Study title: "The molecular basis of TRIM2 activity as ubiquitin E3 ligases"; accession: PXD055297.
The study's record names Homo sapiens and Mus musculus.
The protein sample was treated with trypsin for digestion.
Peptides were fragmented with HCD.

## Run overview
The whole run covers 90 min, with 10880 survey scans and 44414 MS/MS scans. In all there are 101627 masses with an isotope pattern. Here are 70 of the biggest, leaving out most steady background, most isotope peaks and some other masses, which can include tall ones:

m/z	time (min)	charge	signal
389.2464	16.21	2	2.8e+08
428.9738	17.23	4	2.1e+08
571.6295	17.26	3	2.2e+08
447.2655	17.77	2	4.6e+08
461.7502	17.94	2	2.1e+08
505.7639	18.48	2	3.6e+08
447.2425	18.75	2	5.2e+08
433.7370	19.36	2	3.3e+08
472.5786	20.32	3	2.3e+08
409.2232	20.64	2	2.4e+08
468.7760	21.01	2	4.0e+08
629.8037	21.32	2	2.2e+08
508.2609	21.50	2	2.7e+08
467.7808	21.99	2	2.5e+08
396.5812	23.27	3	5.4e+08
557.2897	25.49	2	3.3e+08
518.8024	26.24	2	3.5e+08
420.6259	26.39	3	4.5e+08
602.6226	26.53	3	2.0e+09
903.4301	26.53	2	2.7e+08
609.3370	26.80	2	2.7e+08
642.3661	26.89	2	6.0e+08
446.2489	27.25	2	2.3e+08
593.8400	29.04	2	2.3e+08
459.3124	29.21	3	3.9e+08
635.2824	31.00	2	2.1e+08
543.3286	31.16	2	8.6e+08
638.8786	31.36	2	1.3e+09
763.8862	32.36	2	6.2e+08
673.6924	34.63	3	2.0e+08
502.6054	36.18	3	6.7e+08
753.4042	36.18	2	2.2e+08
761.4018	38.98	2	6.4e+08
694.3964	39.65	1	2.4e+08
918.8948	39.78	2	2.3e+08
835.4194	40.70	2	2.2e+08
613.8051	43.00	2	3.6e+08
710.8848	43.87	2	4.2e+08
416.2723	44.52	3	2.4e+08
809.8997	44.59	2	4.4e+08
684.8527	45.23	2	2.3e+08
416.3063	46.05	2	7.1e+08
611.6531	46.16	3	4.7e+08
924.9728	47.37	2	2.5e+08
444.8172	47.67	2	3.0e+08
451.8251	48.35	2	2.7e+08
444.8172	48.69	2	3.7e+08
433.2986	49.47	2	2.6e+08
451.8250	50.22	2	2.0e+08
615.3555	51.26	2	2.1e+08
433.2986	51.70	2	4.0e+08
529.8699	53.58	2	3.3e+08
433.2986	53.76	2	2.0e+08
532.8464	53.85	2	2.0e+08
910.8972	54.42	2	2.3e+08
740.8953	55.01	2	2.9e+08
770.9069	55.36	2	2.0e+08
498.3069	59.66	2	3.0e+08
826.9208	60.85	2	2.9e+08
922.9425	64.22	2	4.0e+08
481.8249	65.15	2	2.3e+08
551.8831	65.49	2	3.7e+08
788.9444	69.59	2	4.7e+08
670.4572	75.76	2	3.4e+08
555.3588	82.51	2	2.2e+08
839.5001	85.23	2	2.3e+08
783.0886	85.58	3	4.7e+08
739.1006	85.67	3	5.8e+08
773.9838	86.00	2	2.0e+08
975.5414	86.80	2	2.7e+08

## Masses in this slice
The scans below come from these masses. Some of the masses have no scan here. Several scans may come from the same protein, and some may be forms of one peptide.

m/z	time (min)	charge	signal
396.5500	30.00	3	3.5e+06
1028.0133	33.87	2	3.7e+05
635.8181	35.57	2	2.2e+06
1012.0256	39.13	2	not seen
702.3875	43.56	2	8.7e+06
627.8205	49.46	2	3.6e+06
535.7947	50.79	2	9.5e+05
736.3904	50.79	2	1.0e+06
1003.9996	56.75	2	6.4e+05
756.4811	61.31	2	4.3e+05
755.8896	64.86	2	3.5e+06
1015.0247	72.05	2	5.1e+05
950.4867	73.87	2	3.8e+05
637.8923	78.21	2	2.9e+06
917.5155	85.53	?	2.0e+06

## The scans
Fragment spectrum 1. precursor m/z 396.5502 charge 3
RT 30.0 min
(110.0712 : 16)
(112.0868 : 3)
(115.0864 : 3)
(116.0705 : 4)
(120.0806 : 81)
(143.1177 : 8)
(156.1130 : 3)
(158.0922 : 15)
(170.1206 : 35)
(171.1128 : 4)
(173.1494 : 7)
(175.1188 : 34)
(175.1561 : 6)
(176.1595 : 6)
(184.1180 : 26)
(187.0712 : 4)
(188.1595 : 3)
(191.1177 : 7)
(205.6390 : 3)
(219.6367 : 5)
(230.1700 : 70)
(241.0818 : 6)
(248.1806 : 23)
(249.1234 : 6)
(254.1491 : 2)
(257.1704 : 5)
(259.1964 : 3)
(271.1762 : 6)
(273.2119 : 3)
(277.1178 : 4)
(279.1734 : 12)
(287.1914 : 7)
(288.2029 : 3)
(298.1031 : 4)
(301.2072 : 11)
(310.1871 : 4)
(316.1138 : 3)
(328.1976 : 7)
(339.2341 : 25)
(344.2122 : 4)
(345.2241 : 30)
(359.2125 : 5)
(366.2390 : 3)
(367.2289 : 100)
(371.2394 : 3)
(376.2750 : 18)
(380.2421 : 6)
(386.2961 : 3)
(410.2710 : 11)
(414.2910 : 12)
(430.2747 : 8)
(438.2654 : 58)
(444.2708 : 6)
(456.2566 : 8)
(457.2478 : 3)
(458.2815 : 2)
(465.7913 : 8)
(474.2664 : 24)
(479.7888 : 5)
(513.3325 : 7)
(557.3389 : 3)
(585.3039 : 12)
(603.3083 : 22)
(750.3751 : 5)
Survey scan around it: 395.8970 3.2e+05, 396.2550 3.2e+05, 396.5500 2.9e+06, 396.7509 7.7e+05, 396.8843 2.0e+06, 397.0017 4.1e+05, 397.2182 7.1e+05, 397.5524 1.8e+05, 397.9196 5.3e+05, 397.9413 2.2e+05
Labelled peaks: y_1 +R 175.1188 | y_2 +L 288.2029 | y_3 +G 345.2241 | y_4 +E 474.2664 | y_5 +E 603.3083 | y_6 +F 750.3751 | b_1 +[+229.1629]-H 367.2289 | b_1²⁺ 184.1180 | b_2 +A 438.2654 | b_2²⁺ 219.6367 | y_1-NH3 158.0922 | y_2-NH3 271.1762 | y_3-NH3 328.1976 | y_4-H2O 456.2566 | y_5-H2O 585.3039 | a_1 339.2341 | a_2 410.2710 | a_3 557.3389 | GL-CO internal 143.1177 | GL internal 171.1128 | EG internal 187.0712 | FE-CO internal 249.1234 | FE internal 277.1178 | EEG-H2O internal 298.1031 | EEG internal 316.1138 | imm(H) 110.0712 | imm(R-NH3) 112.0868 | imm(F) 120.0806 | tag ion 230.1700
Possible identities: {"[+229.1629]-HAFEEGLR": "99%"}
Protein: Calcineurin-binding protein cabin-1 (Cabin1, G3X8Q1)

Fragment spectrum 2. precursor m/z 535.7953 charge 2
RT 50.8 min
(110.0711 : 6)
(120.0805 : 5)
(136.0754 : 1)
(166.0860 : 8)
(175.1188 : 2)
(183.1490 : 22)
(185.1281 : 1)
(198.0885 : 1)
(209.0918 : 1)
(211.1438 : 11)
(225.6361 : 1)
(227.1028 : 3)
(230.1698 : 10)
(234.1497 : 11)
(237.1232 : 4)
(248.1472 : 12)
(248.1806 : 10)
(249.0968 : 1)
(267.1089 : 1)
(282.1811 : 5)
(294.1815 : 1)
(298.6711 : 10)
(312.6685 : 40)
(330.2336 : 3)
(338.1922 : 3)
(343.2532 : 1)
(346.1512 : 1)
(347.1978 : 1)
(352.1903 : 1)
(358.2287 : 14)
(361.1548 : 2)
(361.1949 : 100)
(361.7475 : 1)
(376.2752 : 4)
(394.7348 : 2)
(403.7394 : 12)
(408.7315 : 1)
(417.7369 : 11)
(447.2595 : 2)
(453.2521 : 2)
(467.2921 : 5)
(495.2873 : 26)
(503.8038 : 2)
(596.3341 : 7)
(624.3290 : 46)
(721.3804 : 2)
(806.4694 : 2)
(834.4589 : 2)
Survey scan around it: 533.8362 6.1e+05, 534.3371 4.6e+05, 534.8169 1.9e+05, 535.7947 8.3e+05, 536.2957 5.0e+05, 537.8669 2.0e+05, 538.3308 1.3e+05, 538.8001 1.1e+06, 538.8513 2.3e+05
Labelled peaks: y_1 +F 166.0860 | y_2 +A 237.1232 | y_4 +PL 447.2595 | b_1 +[+229.1629]-Q 358.2287 | b_2 +H 495.2873 | b_3 +E 624.3290 | b_4 +P 721.3804 | b_4²⁺ 361.1949 | b_5 +L 834.4589 | b_5²⁺ 417.7369 | b_6²⁺ +A 453.2521 | b_4-H2O²⁺ 352.1903 | b_5-H2O²⁺ 408.7315 | a_1 330.2336 | a_2 467.2921 | a_3 596.3341 | a_5 806.4694 | PL-CO internal 183.1490 | LA internal 185.1281 | EP-H2O internal 209.0918 | PL internal 211.1438 | EP internal 227.1028 | HE-H2O internal 249.0968 | HE internal 267.1089 | PLA internal 282.1811 | imm(H) 110.0711 | imm(F) 120.0805 | tag ion 230.1698
Possible identities: {"[+229.1629]-QHEPLAF": "98%"}
Protein: Protein FAM193A (Fam193a, Q8CGI1)

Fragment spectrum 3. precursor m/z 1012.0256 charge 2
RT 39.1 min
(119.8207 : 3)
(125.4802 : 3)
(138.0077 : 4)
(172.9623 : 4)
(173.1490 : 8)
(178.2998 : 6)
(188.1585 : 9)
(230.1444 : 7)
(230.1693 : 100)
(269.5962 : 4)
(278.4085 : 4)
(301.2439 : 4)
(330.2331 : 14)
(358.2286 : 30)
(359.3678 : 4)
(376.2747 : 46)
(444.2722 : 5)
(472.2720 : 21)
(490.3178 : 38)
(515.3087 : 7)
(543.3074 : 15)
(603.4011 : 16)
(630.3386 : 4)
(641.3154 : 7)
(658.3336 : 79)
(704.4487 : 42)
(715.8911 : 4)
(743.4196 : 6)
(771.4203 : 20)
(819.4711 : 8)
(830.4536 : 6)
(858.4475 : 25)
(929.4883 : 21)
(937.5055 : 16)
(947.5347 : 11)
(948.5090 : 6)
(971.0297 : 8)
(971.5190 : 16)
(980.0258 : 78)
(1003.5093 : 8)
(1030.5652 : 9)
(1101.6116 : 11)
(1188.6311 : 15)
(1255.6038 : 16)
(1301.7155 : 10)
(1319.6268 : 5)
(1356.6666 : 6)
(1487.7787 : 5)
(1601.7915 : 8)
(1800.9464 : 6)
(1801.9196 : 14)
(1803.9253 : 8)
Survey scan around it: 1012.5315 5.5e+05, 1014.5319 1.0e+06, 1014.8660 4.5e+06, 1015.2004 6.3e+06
Labelled peaks: y_1 +K[+229.1629] 376.2747 | y_2 +N 490.3178 | y_3 +I 603.4011 | y_4 +T 704.4487 | y_5 +D 819.4711 | y_6 +Q 947.5347 | b_1 +[+229.1629]-Q 358.2286 | b_2 +N 472.2720 | b_3 +A 543.3074 | b_4 +D 658.3336 | b_5 +I 771.4203 | b_6 +S 858.4475 | b_7 +A 929.4883 | y_7-CH4SO 1030.5652 | y_8-CH4SO 1101.6116 | y_10-CH4SO 1301.7155 | y_12-CH4SO 1487.7787 | b_10-CH4SO 1255.6038 | a_1 330.2331 | a_2 444.2722 | a_3 515.3087 | a_4 630.3386 | a_5 743.4196 | a_6 830.4536 | p-CH4SO²⁺ 980.0258 | p-NH3²⁺ 1003.5093 | tag ion 230.1693
Possible identities: {"[+229.1629]-QNADISAM[+15.9949]QDTINK[+229.1629]": "99%"}
Protein: Neurofilament light polypeptide (Nefl, P08551)

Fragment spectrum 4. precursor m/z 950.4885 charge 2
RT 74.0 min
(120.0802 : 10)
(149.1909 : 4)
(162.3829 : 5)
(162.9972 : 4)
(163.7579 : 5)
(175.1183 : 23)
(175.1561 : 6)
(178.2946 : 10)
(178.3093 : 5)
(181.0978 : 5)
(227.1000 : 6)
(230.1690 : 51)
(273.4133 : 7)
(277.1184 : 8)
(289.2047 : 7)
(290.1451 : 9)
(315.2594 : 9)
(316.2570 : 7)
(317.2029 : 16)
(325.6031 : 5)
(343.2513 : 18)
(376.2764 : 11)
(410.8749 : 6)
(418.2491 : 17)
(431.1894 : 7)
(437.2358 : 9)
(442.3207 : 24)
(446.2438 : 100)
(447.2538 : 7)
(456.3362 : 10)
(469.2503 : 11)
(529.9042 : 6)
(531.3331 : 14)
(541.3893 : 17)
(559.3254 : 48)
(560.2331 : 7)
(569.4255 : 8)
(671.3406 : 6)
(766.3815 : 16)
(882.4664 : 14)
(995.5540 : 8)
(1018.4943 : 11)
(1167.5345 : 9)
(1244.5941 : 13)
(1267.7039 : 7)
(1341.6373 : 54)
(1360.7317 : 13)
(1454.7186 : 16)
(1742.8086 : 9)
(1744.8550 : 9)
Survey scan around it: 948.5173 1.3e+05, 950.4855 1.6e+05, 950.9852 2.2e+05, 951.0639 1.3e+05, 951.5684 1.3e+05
Labelled peaks: y_1 +R 175.1183 | y_2 +D 290.1451 | y_8 1018.4943 | y_10 +PE 1244.5941 | y_11 +P 1341.6373 | y_12 +L 1454.7186 | b_1 +[+229.1629]-S 317.2029 | b_2 +E 446.2438 | b_3 +L 559.3254 | b_6 +PPE 882.4664 | b_7 +L 995.5540 | a_1 289.2047 | a_2 418.2491 | a_3 531.3331 | PE internal 227.1000 | ELPP internal 437.2358 | tag ion 230.1690
Possible identities: {"[+229.1629]-SELPPELVQQMEDR": "95%"}
Protein: Calcineurin-binding protein cabin-1 (Cabin1, G3X8Q1)

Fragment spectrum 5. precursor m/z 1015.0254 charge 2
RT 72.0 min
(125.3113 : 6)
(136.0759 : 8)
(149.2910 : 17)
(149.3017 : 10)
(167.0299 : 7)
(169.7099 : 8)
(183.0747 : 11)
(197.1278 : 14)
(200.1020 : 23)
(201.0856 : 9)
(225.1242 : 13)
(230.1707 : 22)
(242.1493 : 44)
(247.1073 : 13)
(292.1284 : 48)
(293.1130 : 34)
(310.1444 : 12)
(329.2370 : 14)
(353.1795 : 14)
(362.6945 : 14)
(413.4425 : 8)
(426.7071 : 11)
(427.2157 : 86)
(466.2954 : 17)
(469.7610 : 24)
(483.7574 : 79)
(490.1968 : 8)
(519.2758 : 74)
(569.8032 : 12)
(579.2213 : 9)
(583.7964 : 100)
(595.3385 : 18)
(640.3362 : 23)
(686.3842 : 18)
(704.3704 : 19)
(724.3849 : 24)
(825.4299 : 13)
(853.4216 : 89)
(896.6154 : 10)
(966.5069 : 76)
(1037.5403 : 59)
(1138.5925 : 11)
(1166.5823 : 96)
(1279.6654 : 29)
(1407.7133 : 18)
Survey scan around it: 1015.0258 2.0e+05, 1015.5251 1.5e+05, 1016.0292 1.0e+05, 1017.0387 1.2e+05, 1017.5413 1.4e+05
Labelled peaks: b_1 +[+229.1629]-V 329.2370 | b_2 +H 466.2954 | b_3 +E 595.3385 | b_4 +E 724.3849 | b_5 +E 853.4216 | b_6 +I 966.5069 | b_7 +A 1037.5403 | b_7²⁺ 519.2758 | b_8 +E 1166.5823 | b_8²⁺ 583.7964 | b_9 +L 1279.6654 | b_9²⁺ 640.3362 | b_10 +Q 1407.7133 | b_10²⁺ 704.3704 | y_2-H2O 292.1284 | y_2-NH3 293.1130 | a_5 825.4299 | a_8 1138.5925 | AE-H2O internal 183.0747 | QA internal 200.1020 | AE internal 201.0856 | LQ internal 242.1493 | imm(Y) 136.0759 | tag ion 230.1707
Possible identities: {"[+229.1629]-VHEEEIAELQAQIQY": "99%"}
Protein: Neurofilament light polypeptide (Nefl, P08551)

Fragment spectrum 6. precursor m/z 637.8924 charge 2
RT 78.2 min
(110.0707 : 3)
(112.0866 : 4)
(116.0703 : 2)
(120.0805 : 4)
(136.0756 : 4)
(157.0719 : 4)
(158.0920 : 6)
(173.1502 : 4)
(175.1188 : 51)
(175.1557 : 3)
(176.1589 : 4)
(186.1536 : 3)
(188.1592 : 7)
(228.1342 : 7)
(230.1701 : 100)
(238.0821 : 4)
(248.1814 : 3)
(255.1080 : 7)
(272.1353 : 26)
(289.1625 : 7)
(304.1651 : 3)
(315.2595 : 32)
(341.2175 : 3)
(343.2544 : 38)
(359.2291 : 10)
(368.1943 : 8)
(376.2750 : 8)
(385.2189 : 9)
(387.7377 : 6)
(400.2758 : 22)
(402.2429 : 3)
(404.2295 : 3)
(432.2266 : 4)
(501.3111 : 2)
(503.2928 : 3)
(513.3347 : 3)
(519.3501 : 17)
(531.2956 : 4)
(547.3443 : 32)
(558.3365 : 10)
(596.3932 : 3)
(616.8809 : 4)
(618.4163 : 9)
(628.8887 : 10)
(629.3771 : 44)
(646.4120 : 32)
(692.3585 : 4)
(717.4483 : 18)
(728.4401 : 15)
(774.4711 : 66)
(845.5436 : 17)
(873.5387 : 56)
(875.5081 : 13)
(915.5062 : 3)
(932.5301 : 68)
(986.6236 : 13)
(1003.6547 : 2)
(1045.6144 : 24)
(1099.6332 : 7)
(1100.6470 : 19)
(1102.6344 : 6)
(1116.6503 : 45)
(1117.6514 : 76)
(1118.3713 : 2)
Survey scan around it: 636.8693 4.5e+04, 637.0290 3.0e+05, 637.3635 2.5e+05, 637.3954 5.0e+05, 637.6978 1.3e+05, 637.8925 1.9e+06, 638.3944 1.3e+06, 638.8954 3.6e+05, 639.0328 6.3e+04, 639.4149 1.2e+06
Labelled peaks: y_1 +R 175.1188 | y_2 +N 289.1625 | y_3 +I 402.2429 | y_4 +V 501.3111 | y_5 +G 558.3365 | y_6 +A 629.3771 | y_7 +V 728.4401 | y_8 +F 875.5081 | y_9 +G 932.5301 | b_1 +[+229.1629]-L 343.2544 | b_2 +G 400.2758 | b_3 +F 547.3443 | b_4 +V 646.4120 | b_5 +A 717.4483 | b_6 +G 774.4711 | b_7 +V 873.5387 | b_8 +I 986.6236 | y_1-NH3 158.0920 | y_2-NH3 272.1353 | y_3-NH3 385.2189 | y_9-NH3 915.5062 | a_1 315.2595 | a_3 519.3501 | a_4 618.4163 | a_7 845.5436 | p-H2O²⁺ 628.8887 | IN internal 228.1342 | GFV internal 304.1651 | AGVI internal 341.2175 | imm(R-NH3) 112.0866 | imm(F) 120.0805 | tag ion 230.1701
Possible identities: {"[+229.1629]-LGFVAGVINR": "99%"}
Protein: V-type proton ATPase 116 kDa subunit a 1 (Atp6v0a1, Q9Z1G4)

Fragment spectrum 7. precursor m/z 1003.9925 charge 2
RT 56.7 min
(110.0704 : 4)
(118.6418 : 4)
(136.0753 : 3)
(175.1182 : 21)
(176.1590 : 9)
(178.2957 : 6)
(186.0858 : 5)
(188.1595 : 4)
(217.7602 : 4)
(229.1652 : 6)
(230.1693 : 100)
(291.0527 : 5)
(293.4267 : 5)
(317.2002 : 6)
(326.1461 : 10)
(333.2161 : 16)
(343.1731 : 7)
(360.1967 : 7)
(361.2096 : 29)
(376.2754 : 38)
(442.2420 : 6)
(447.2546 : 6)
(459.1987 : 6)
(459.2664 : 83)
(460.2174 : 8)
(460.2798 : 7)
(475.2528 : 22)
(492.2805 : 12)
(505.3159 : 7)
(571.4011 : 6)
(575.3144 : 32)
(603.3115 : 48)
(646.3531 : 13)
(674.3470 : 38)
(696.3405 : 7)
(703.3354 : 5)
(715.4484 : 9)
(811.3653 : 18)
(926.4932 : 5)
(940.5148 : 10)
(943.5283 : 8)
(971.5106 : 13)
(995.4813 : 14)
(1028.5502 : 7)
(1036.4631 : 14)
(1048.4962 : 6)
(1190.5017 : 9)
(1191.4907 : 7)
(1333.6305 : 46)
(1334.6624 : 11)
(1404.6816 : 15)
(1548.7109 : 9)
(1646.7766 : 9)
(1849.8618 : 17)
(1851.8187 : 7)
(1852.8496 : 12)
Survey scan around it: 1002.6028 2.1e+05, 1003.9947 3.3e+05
Labelled peaks: y_1 +R 175.1182 | y_3 +GQ 360.1967 | y_4 +V 459.2664 | y_6 +ED 703.3354 | y_9 +GFE 1036.4631 | y_12 +PTV 1333.6305 | y_13 +A 1404.6816 | y_15 +NQ 1646.7766 | b_1 +[+229.1629]-M 361.2096 | b_2 +N 475.2528 | b_3 +Q 603.3115 | b_4 +A 674.3470 | b_7 +PTV 971.5106 | b_8 +G 1028.5502 | b_12 1548.7109 | y_3-NH3 343.1731 | y_4-NH3 442.2420 | a_1 333.2161 | a_2 447.2546 | a_3 575.3144 | a_4 646.3531 | p-NH3²⁺ 995.4813 | GQ internal 186.0858 | tag ion 230.1693
Possible identities: {"[+229.1629]-MNQAPTVGFEEDVGQR": "99%"}
Protein: Alpha-N-acetyl-neuraminyl-2,3-beta-galactosyl-1,3-N-acetyl-galactosaminide alpha-2,6-sialyltransferase (St6galnac4, Q9R2B6)

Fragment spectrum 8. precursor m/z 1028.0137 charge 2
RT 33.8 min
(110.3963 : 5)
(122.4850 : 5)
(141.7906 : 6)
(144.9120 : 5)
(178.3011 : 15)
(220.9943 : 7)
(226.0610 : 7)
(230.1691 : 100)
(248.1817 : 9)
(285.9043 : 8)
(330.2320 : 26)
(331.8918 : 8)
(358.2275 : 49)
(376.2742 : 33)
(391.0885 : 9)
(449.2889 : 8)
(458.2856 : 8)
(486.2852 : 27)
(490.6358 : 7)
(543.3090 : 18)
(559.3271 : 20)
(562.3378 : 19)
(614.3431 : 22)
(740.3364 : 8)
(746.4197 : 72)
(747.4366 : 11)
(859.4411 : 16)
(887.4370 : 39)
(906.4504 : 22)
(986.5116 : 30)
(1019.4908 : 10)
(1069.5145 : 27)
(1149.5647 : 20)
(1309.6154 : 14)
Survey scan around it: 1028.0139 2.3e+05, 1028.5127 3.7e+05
Labelled peaks: y_1 +K[+229.1629] 376.2742 | y_3 +GE 562.3378 | y_5 +PS 746.4197 | y_6 +C[+57.0215] 906.4504 | y_7 +Y 1069.5145 | b_1 +[+229.1629]-Q 358.2275 | b_2 +Q 486.2852 | b_3 +G 543.3090 | b_4 +A 614.3431 | b_7 +SGE 887.4370 | b_8 +V 986.5116 | b_9 +Y 1149.5647 | a_1 330.2320 | a_2 458.2856 | a_7 859.4411 | p-NH3²⁺ 1019.4908 | tag ion 230.1691
Possible identities: {"[+229.1629]-QQGASGEVYC[+57.0215]PSGEK[+229.1629]": "99%"}
Protein: Interferon regulatory factor 2-binding protein 2 (Irf2bp2, E9Q1P8)

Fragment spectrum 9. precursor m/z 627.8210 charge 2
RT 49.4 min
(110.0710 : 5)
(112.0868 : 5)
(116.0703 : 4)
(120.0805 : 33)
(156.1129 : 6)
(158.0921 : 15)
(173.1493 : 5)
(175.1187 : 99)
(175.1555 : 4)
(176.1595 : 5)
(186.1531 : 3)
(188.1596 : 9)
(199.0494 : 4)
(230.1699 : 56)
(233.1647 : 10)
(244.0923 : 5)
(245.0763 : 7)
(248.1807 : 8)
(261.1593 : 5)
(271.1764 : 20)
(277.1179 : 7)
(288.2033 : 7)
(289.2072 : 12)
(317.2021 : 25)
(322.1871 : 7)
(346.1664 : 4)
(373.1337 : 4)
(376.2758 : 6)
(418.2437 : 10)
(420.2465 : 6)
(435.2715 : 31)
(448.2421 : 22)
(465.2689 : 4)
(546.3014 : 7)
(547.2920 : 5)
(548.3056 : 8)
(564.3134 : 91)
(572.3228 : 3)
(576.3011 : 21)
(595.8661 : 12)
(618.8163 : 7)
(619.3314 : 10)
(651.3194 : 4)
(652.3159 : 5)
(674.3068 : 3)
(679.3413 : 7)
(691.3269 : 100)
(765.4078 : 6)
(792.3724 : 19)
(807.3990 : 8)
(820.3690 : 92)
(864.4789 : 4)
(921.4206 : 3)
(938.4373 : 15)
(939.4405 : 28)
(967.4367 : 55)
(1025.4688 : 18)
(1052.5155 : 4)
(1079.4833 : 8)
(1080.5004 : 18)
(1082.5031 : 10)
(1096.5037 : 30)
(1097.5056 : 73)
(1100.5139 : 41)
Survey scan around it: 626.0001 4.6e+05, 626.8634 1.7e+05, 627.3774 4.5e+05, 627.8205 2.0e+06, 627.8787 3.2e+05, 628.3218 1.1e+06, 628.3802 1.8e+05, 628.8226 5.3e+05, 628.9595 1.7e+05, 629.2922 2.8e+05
Labelled peaks: y_1 +R 175.1187 | y_2 +I 288.2033 | y_3 +F 435.2715 | y_4 +E 564.3134 | y_5 +D 679.3413 | y_6 +Q 807.3990 | y_7 +M 938.4373 | b_1 +[+229.1629]-S 317.2021 | b_2 +M 448.2421 | b_3 +Q 576.3011 | b_4 +D 691.3269 | b_5 +E 820.3690 | b_6 +F 967.4367 | y_1-NH3 158.0921 | y_2-NH3 271.1764 | y_3-NH3 418.2437 | y_4-H2O 546.3014 | y_4-NH3 547.2920 | y_7-NH3 921.4206 | b_4-NH3 674.3068 | a_1 289.2072 | a_2 420.2465 | a_3 548.3056 | a_5 792.3724 | a_6 939.4405 | p-H2O²⁺ 618.8163 | FI-CO internal 233.1647 | QD internal 244.0923 | DE internal 245.0763 | FI internal 261.1593 | EF internal 277.1179 | QDE internal 373.1337 | imm(R-NH3) 112.0868 | imm(F) 120.0805 | tag ion 230.1699
Possible identities: {"[+229.1629]-SMQDEFIR": "99%"}
Protein: Exocyst complex component 1 (Exoc1, Q8R3S6)

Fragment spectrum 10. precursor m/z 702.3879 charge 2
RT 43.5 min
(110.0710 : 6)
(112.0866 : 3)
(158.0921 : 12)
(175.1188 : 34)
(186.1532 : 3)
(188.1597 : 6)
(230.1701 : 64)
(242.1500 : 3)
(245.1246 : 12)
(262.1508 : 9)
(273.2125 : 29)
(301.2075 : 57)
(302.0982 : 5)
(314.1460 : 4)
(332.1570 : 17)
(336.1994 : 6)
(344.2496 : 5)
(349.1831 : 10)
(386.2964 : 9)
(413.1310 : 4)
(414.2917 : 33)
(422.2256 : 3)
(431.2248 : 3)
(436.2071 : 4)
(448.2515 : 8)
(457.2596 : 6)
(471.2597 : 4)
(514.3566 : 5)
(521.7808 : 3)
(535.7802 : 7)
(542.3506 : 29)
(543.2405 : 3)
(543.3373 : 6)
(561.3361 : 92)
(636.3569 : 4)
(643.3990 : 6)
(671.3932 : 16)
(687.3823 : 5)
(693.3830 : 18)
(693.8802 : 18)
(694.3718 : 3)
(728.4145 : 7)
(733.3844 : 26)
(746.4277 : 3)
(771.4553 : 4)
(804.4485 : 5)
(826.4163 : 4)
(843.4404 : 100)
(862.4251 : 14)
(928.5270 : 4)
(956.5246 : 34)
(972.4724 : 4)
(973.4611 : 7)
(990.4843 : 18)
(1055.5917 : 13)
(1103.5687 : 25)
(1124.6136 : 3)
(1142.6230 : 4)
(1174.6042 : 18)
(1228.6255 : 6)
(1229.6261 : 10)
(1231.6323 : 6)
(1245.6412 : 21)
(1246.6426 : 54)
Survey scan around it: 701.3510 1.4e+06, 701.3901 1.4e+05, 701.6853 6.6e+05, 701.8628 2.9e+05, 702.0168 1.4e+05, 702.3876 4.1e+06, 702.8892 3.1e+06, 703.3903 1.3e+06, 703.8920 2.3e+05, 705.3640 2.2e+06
Labelled peaks: y_1 +R 175.1188 | y_2 +S 262.1508 | y_3 +S 349.1831 | y_4 +V 448.2515 | y_5 +L 561.3361 | y_7 +GD 733.3844 | y_8 +E 862.4251 | y_9 +Q 990.4843 | y_10 +L 1103.5687 | b_1 +[+229.1629]-A 301.2075 | b_2 +L 414.2917 | b_3 +Q 542.3506 | b_4 +E 671.3932 | b_5 +G 728.4145 | b_6 +D 843.4404 | b_7 +L 956.5246 | b_8 +V 1055.5917 | b_9 +S 1142.6230 | y_1-NH3 158.0921 | y_2-NH3 245.1246 | y_3-NH3 332.1570 | y_4-NH3 431.2248 | y_9-H2O 972.4724 | y_9-NH3 973.4611 | b_6-NH3 826.4163 | b_9-H2O 1124.6136 | a_1 273.2125 | a_2 386.2964 | a_3 514.3566 | a_4 643.3990 | a_7 928.5270 | p-H2O²⁺ 693.3830 | p-NH3²⁺ 693.8802 | LQ internal 242.1500 | EGD internal 302.0982 | imm(R-NH3) 112.0866 | tag ion 230.1701
Possible identities: {"[+229.1629]-ALQEGDLVSSR": "99%"}
Protein: Exocyst complex component 1 (Exoc1, Q8R3S6)

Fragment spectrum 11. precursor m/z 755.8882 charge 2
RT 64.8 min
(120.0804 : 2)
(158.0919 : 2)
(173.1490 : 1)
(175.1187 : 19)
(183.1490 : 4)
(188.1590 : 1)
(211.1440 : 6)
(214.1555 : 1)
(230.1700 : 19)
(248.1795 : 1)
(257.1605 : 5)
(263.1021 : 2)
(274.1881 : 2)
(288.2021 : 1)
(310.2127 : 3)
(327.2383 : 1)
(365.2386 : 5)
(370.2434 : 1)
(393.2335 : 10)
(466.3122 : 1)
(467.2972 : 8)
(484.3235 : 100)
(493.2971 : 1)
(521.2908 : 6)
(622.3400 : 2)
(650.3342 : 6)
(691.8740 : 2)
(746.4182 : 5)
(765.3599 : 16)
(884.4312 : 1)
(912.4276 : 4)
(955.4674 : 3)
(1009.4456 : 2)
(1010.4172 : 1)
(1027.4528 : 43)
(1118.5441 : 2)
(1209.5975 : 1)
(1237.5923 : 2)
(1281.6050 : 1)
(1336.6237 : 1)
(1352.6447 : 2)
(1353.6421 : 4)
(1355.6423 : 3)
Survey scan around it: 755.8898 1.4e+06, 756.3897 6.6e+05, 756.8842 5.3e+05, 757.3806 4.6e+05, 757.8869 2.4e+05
Labelled peaks: y_1 +R 175.1187 | y_2 +V 274.1881 | y_4 +PL 484.3235 | y_6 +FD 746.4182 | y_9 +QED 1118.5441 | b_1 +[+229.1629]-Y 393.2335 | b_2 +Q 521.2908 | b_3 +E 650.3342 | b_4 +D 765.3599 | b_5 +F 912.4276 | b_6 +D 1027.4528 | b_8 +PL 1237.5923 | y_1-NH3 158.0919 | y_2-NH3 257.1605 | y_3-NH3 370.2434 | y_4-H2O 466.3122 | y_4-NH3 467.2972 | b_6-H2O 1009.4456 | a_1 365.2386 | a_2 493.2971 | a_3 622.3400 | a_5 884.4312 | a_8 1209.5975 | PL-CO internal 183.1490 | PL internal 211.1440 | DF internal 263.1021 | PLV internal 310.2127 | imm(F) 120.0804 | tag ion 230.1700
Possible identities: {"[+229.1629]-YQEDFDPLVR": "99%"}
Protein: Queuine tRNA-ribosyltransferase accessory subunit 2 (Qtrt2, B8ZXI1)

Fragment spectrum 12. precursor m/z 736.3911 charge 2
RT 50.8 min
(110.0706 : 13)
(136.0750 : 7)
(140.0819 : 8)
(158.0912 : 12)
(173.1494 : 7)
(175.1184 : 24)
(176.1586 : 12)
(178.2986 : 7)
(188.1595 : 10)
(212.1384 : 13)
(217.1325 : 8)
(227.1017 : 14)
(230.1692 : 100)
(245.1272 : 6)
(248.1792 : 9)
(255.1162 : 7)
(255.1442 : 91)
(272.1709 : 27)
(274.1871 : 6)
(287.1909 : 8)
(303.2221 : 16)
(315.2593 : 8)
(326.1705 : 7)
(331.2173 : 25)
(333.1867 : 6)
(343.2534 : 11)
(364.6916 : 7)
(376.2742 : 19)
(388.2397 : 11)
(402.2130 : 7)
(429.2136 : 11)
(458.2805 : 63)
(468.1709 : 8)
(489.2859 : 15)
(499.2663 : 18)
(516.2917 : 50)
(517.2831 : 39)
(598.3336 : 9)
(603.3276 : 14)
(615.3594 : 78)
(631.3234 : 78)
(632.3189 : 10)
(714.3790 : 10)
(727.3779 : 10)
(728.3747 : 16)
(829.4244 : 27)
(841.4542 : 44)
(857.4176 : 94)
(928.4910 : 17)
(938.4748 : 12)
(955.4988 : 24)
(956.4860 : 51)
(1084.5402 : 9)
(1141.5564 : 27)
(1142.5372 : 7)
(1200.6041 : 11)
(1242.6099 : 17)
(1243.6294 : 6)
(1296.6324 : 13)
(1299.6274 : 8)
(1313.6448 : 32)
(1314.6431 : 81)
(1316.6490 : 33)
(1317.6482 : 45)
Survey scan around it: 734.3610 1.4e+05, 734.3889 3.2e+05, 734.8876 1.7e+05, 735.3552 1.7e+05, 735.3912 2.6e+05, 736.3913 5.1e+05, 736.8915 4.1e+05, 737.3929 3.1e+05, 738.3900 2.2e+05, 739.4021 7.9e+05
Labelled peaks: y_1 +R 175.1184 | y_2 +P 272.1709 | y_4 +PF 516.2917 | y_5 +V 615.3594 | y_7 +PE 841.4542 | y_8 +N 955.4988 | y_9 +E 1084.5402 | y_10 +G 1141.5564 | b_1 +[+229.1629]-T 331.2173 | b_2 +G 388.2397 | b_3 +E 517.2831 | b_4 +N 631.3234 | b_5 +P 728.3747 | b_6 +E 857.4176 | b_7 +V 956.4860 | b_9 +PF 1200.6041 | y_1-NH3 158.0912 | y_2-NH3 255.1442 | y_3-NH3 402.2130 | y_5-NH3 598.3336 | b_3-H2O 499.2663 | b_7-H2O 938.4748 | a_1 303.2221 | a_3 489.2859 | a_4 603.3276 | a_6 829.4244 | a_7 928.4910 | p-H2O²⁺ 727.3779 | PF-CO internal 217.1325 | PE internal 227.1017 | PF internal 245.1272 | PEV internal 326.1705 | tag ion 230.1692
Possible identities: {"[+229.1629]-TGENPEVPFPR": "99%"}
Protein: V-type proton ATPase 116 kDa subunit a 1 (Atp6v0a1, Q9Z1G4)

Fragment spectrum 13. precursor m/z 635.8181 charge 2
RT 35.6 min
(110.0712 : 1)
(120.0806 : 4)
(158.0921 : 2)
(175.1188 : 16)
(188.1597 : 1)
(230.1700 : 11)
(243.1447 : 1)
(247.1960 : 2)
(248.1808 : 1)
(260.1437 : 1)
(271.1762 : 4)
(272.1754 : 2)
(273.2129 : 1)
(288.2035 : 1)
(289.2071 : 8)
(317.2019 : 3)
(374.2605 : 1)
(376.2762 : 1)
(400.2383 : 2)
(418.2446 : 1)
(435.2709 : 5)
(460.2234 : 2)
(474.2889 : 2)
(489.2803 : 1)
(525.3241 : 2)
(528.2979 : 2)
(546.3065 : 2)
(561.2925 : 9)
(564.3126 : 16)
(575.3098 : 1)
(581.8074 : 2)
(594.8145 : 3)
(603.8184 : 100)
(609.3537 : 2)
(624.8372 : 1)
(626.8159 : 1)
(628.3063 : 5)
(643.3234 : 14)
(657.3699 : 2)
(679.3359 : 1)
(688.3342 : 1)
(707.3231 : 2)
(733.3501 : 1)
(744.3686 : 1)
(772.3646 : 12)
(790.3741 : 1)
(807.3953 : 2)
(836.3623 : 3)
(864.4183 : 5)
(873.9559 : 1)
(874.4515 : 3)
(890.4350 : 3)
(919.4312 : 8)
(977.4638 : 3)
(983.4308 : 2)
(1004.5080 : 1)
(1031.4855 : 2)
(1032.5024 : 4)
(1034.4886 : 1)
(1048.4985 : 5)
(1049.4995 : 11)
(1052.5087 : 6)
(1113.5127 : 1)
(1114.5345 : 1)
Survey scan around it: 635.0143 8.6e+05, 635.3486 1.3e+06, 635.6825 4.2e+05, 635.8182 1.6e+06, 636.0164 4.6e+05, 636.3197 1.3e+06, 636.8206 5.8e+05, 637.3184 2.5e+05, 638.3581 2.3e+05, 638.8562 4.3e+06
Relative to scan 9, this peptide measures about 15.99 Da heavier. Shared peaks include that scan's b_1, y_1, y_2, y_3, y_4, y_5 and y_6. Moved by the same mass: scan 9's b_4 to 707.3231, b_5 to 836.3623, b_6 to 983.4308.
Labelled peaks: y_1 +R 175.1188 | y_2 +I 288.2035 | y_3 +F 435.2709 | y_4 +E 564.3126 | y_5 +D 679.3359 | y_6 +Q 807.3953 | b_1 +[+229.1629]-S 317.2019 | b_4 +M[+15.9949]QD 707.3231 | b_5 +E 836.3623 | b_6 +F 983.4308 | y_1-NH3 158.0921 | y_2-NH3 271.1762 | y_3-NH3 418.2446 | y_4-H2O 546.3065 | y_6-NH3 790.3741 | y_7-CH4SO 890.4350 | b_2-CH4SO 400.2383 | b_3-CH4SO 528.2979 | b_4-CH4SO 643.3234 | b_5-CH4SO 772.3646 | b_6-CH4SO 919.4312 | a_1 289.2071 | p-CH4SO²⁺ 603.8184 | p-H2O²⁺ 626.8159 | imm(F) 120.0806 | tag ion 230.1700
Possible identities: {"[+229.1629]-SM[+15.9949]QDEFIR": "99%"}
Protein: Exocyst complex component 1 (Exoc1, Q8R3S6)

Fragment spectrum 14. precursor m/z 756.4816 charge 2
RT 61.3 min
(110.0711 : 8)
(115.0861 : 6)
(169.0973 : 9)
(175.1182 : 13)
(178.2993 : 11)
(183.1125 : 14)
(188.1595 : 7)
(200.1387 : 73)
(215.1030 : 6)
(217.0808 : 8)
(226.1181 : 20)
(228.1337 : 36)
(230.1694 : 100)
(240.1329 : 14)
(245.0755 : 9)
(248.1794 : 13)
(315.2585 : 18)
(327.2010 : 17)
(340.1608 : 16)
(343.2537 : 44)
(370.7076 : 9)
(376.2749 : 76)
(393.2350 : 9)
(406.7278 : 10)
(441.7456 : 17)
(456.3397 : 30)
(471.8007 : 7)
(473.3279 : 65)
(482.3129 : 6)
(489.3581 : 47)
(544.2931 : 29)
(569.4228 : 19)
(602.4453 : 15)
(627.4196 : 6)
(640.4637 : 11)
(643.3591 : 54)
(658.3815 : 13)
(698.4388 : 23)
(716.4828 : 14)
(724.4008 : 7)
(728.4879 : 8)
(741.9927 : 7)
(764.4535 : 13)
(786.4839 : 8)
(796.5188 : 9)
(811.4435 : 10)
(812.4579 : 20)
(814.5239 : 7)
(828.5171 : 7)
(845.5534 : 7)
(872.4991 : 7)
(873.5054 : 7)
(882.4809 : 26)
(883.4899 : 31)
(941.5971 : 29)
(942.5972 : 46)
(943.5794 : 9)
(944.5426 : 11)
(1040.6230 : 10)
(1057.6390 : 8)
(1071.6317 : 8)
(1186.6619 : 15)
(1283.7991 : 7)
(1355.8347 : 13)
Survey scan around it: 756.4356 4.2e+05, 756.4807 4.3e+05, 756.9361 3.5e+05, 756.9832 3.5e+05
Labelled peaks: y_1 +K[+229.1629] 376.2749 | y_2 +P 473.3279 | y_4 +PQ 698.4388 | y_5²⁺ +S 393.2350 | y_6 +S 872.4991 | b_1 +[+229.1629]-L 343.2537 | b_2 +I 456.3397 | b_3 +L 569.4228 | b_4 +A 640.4637 | b_6 +SS 814.5239 | b_6-H2O 796.5188 | a_1 315.2585 | tag ion 230.1694 | y_6 isotope 873.5054
Possible identities: {"[+229.1629]-LILASSPQPK[+229.1629]": "99%"}
Protein: Protein FAM193A (Fam193a, Q8CGI1)

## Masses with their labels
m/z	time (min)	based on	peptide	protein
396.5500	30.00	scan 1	[+229.1629]-HAFEEGLR	Cabin1
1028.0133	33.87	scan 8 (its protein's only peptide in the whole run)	[+229.1629]-QQGASGEVYC[+57.0215]PSGEK[+229.1629]	Irf2bp2 (rests on one peptide)
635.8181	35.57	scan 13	[+229.1629]-SM[+15.9949]QDEFIR	Exoc1
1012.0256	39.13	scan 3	[+229.1629]-QNADISAM[+15.9949]QDTINK[+229.1629]	Nefl
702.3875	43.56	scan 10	[+229.1629]-ALQEGDLVSSR	Exoc1
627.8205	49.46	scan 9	[+229.1629]-SMQDEFIR	Exoc1
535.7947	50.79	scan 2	[+229.1629]-QHEPLAF	Fam193a
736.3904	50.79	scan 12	[+229.1629]-TGENPEVPFPR	Atp6v0a1
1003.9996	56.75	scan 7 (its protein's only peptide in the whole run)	[+229.1629]-MNQAPTVGFEEDVGQR	St6galnac4 (rests on one peptide)
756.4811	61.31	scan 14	[+229.1629]-LILASSPQPK[+229.1629]	Fam193a
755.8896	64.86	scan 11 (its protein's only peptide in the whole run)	[+229.1629]-YQEDFDPLVR	Qtrt2 (rests on one peptide)
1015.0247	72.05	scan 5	[+229.1629]-VHEEEIAELQAQIQY	Nefl
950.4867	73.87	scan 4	[+229.1629]-SELPPELVQQMEDR	Cabin1
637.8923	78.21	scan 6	[+229.1629]-LGFVAGVINR	Atp6v0a1
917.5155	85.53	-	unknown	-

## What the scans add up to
- Scans 1 and 4: 2 peptides of Calcineurin-binding protein cabin-1 (Cabin1, G3X8Q1). These scans cover residues 145-152 and 1166-1179 of its 2187 residues.
- Scans 2 and 14: 2 peptides of Protein FAM193A (Fam193a, Q8CGI1). These scans cover residues 1033-1039 and 1146-1155 of its 1231 residues.
- Scans 3 and 5: 2 peptides of Neurofilament light polypeptide (Nefl, P08551). These scans cover residues 226-240 and 341-354 of its 543 residues.
- Scans 6 and 12: 2 peptides of V-type proton ATPase 116 kDa subunit a 1 (Atp6v0a1, Q9Z1G4). These scans cover residues 82-92 and 175-184 of its 839 residues.
- Scans 9, 10 and 13: 2 peptides of Exocyst complex component 1 (Exoc1, Q8R3S6). These scans cover residues 289-299 and 849-856 of its 894 residues.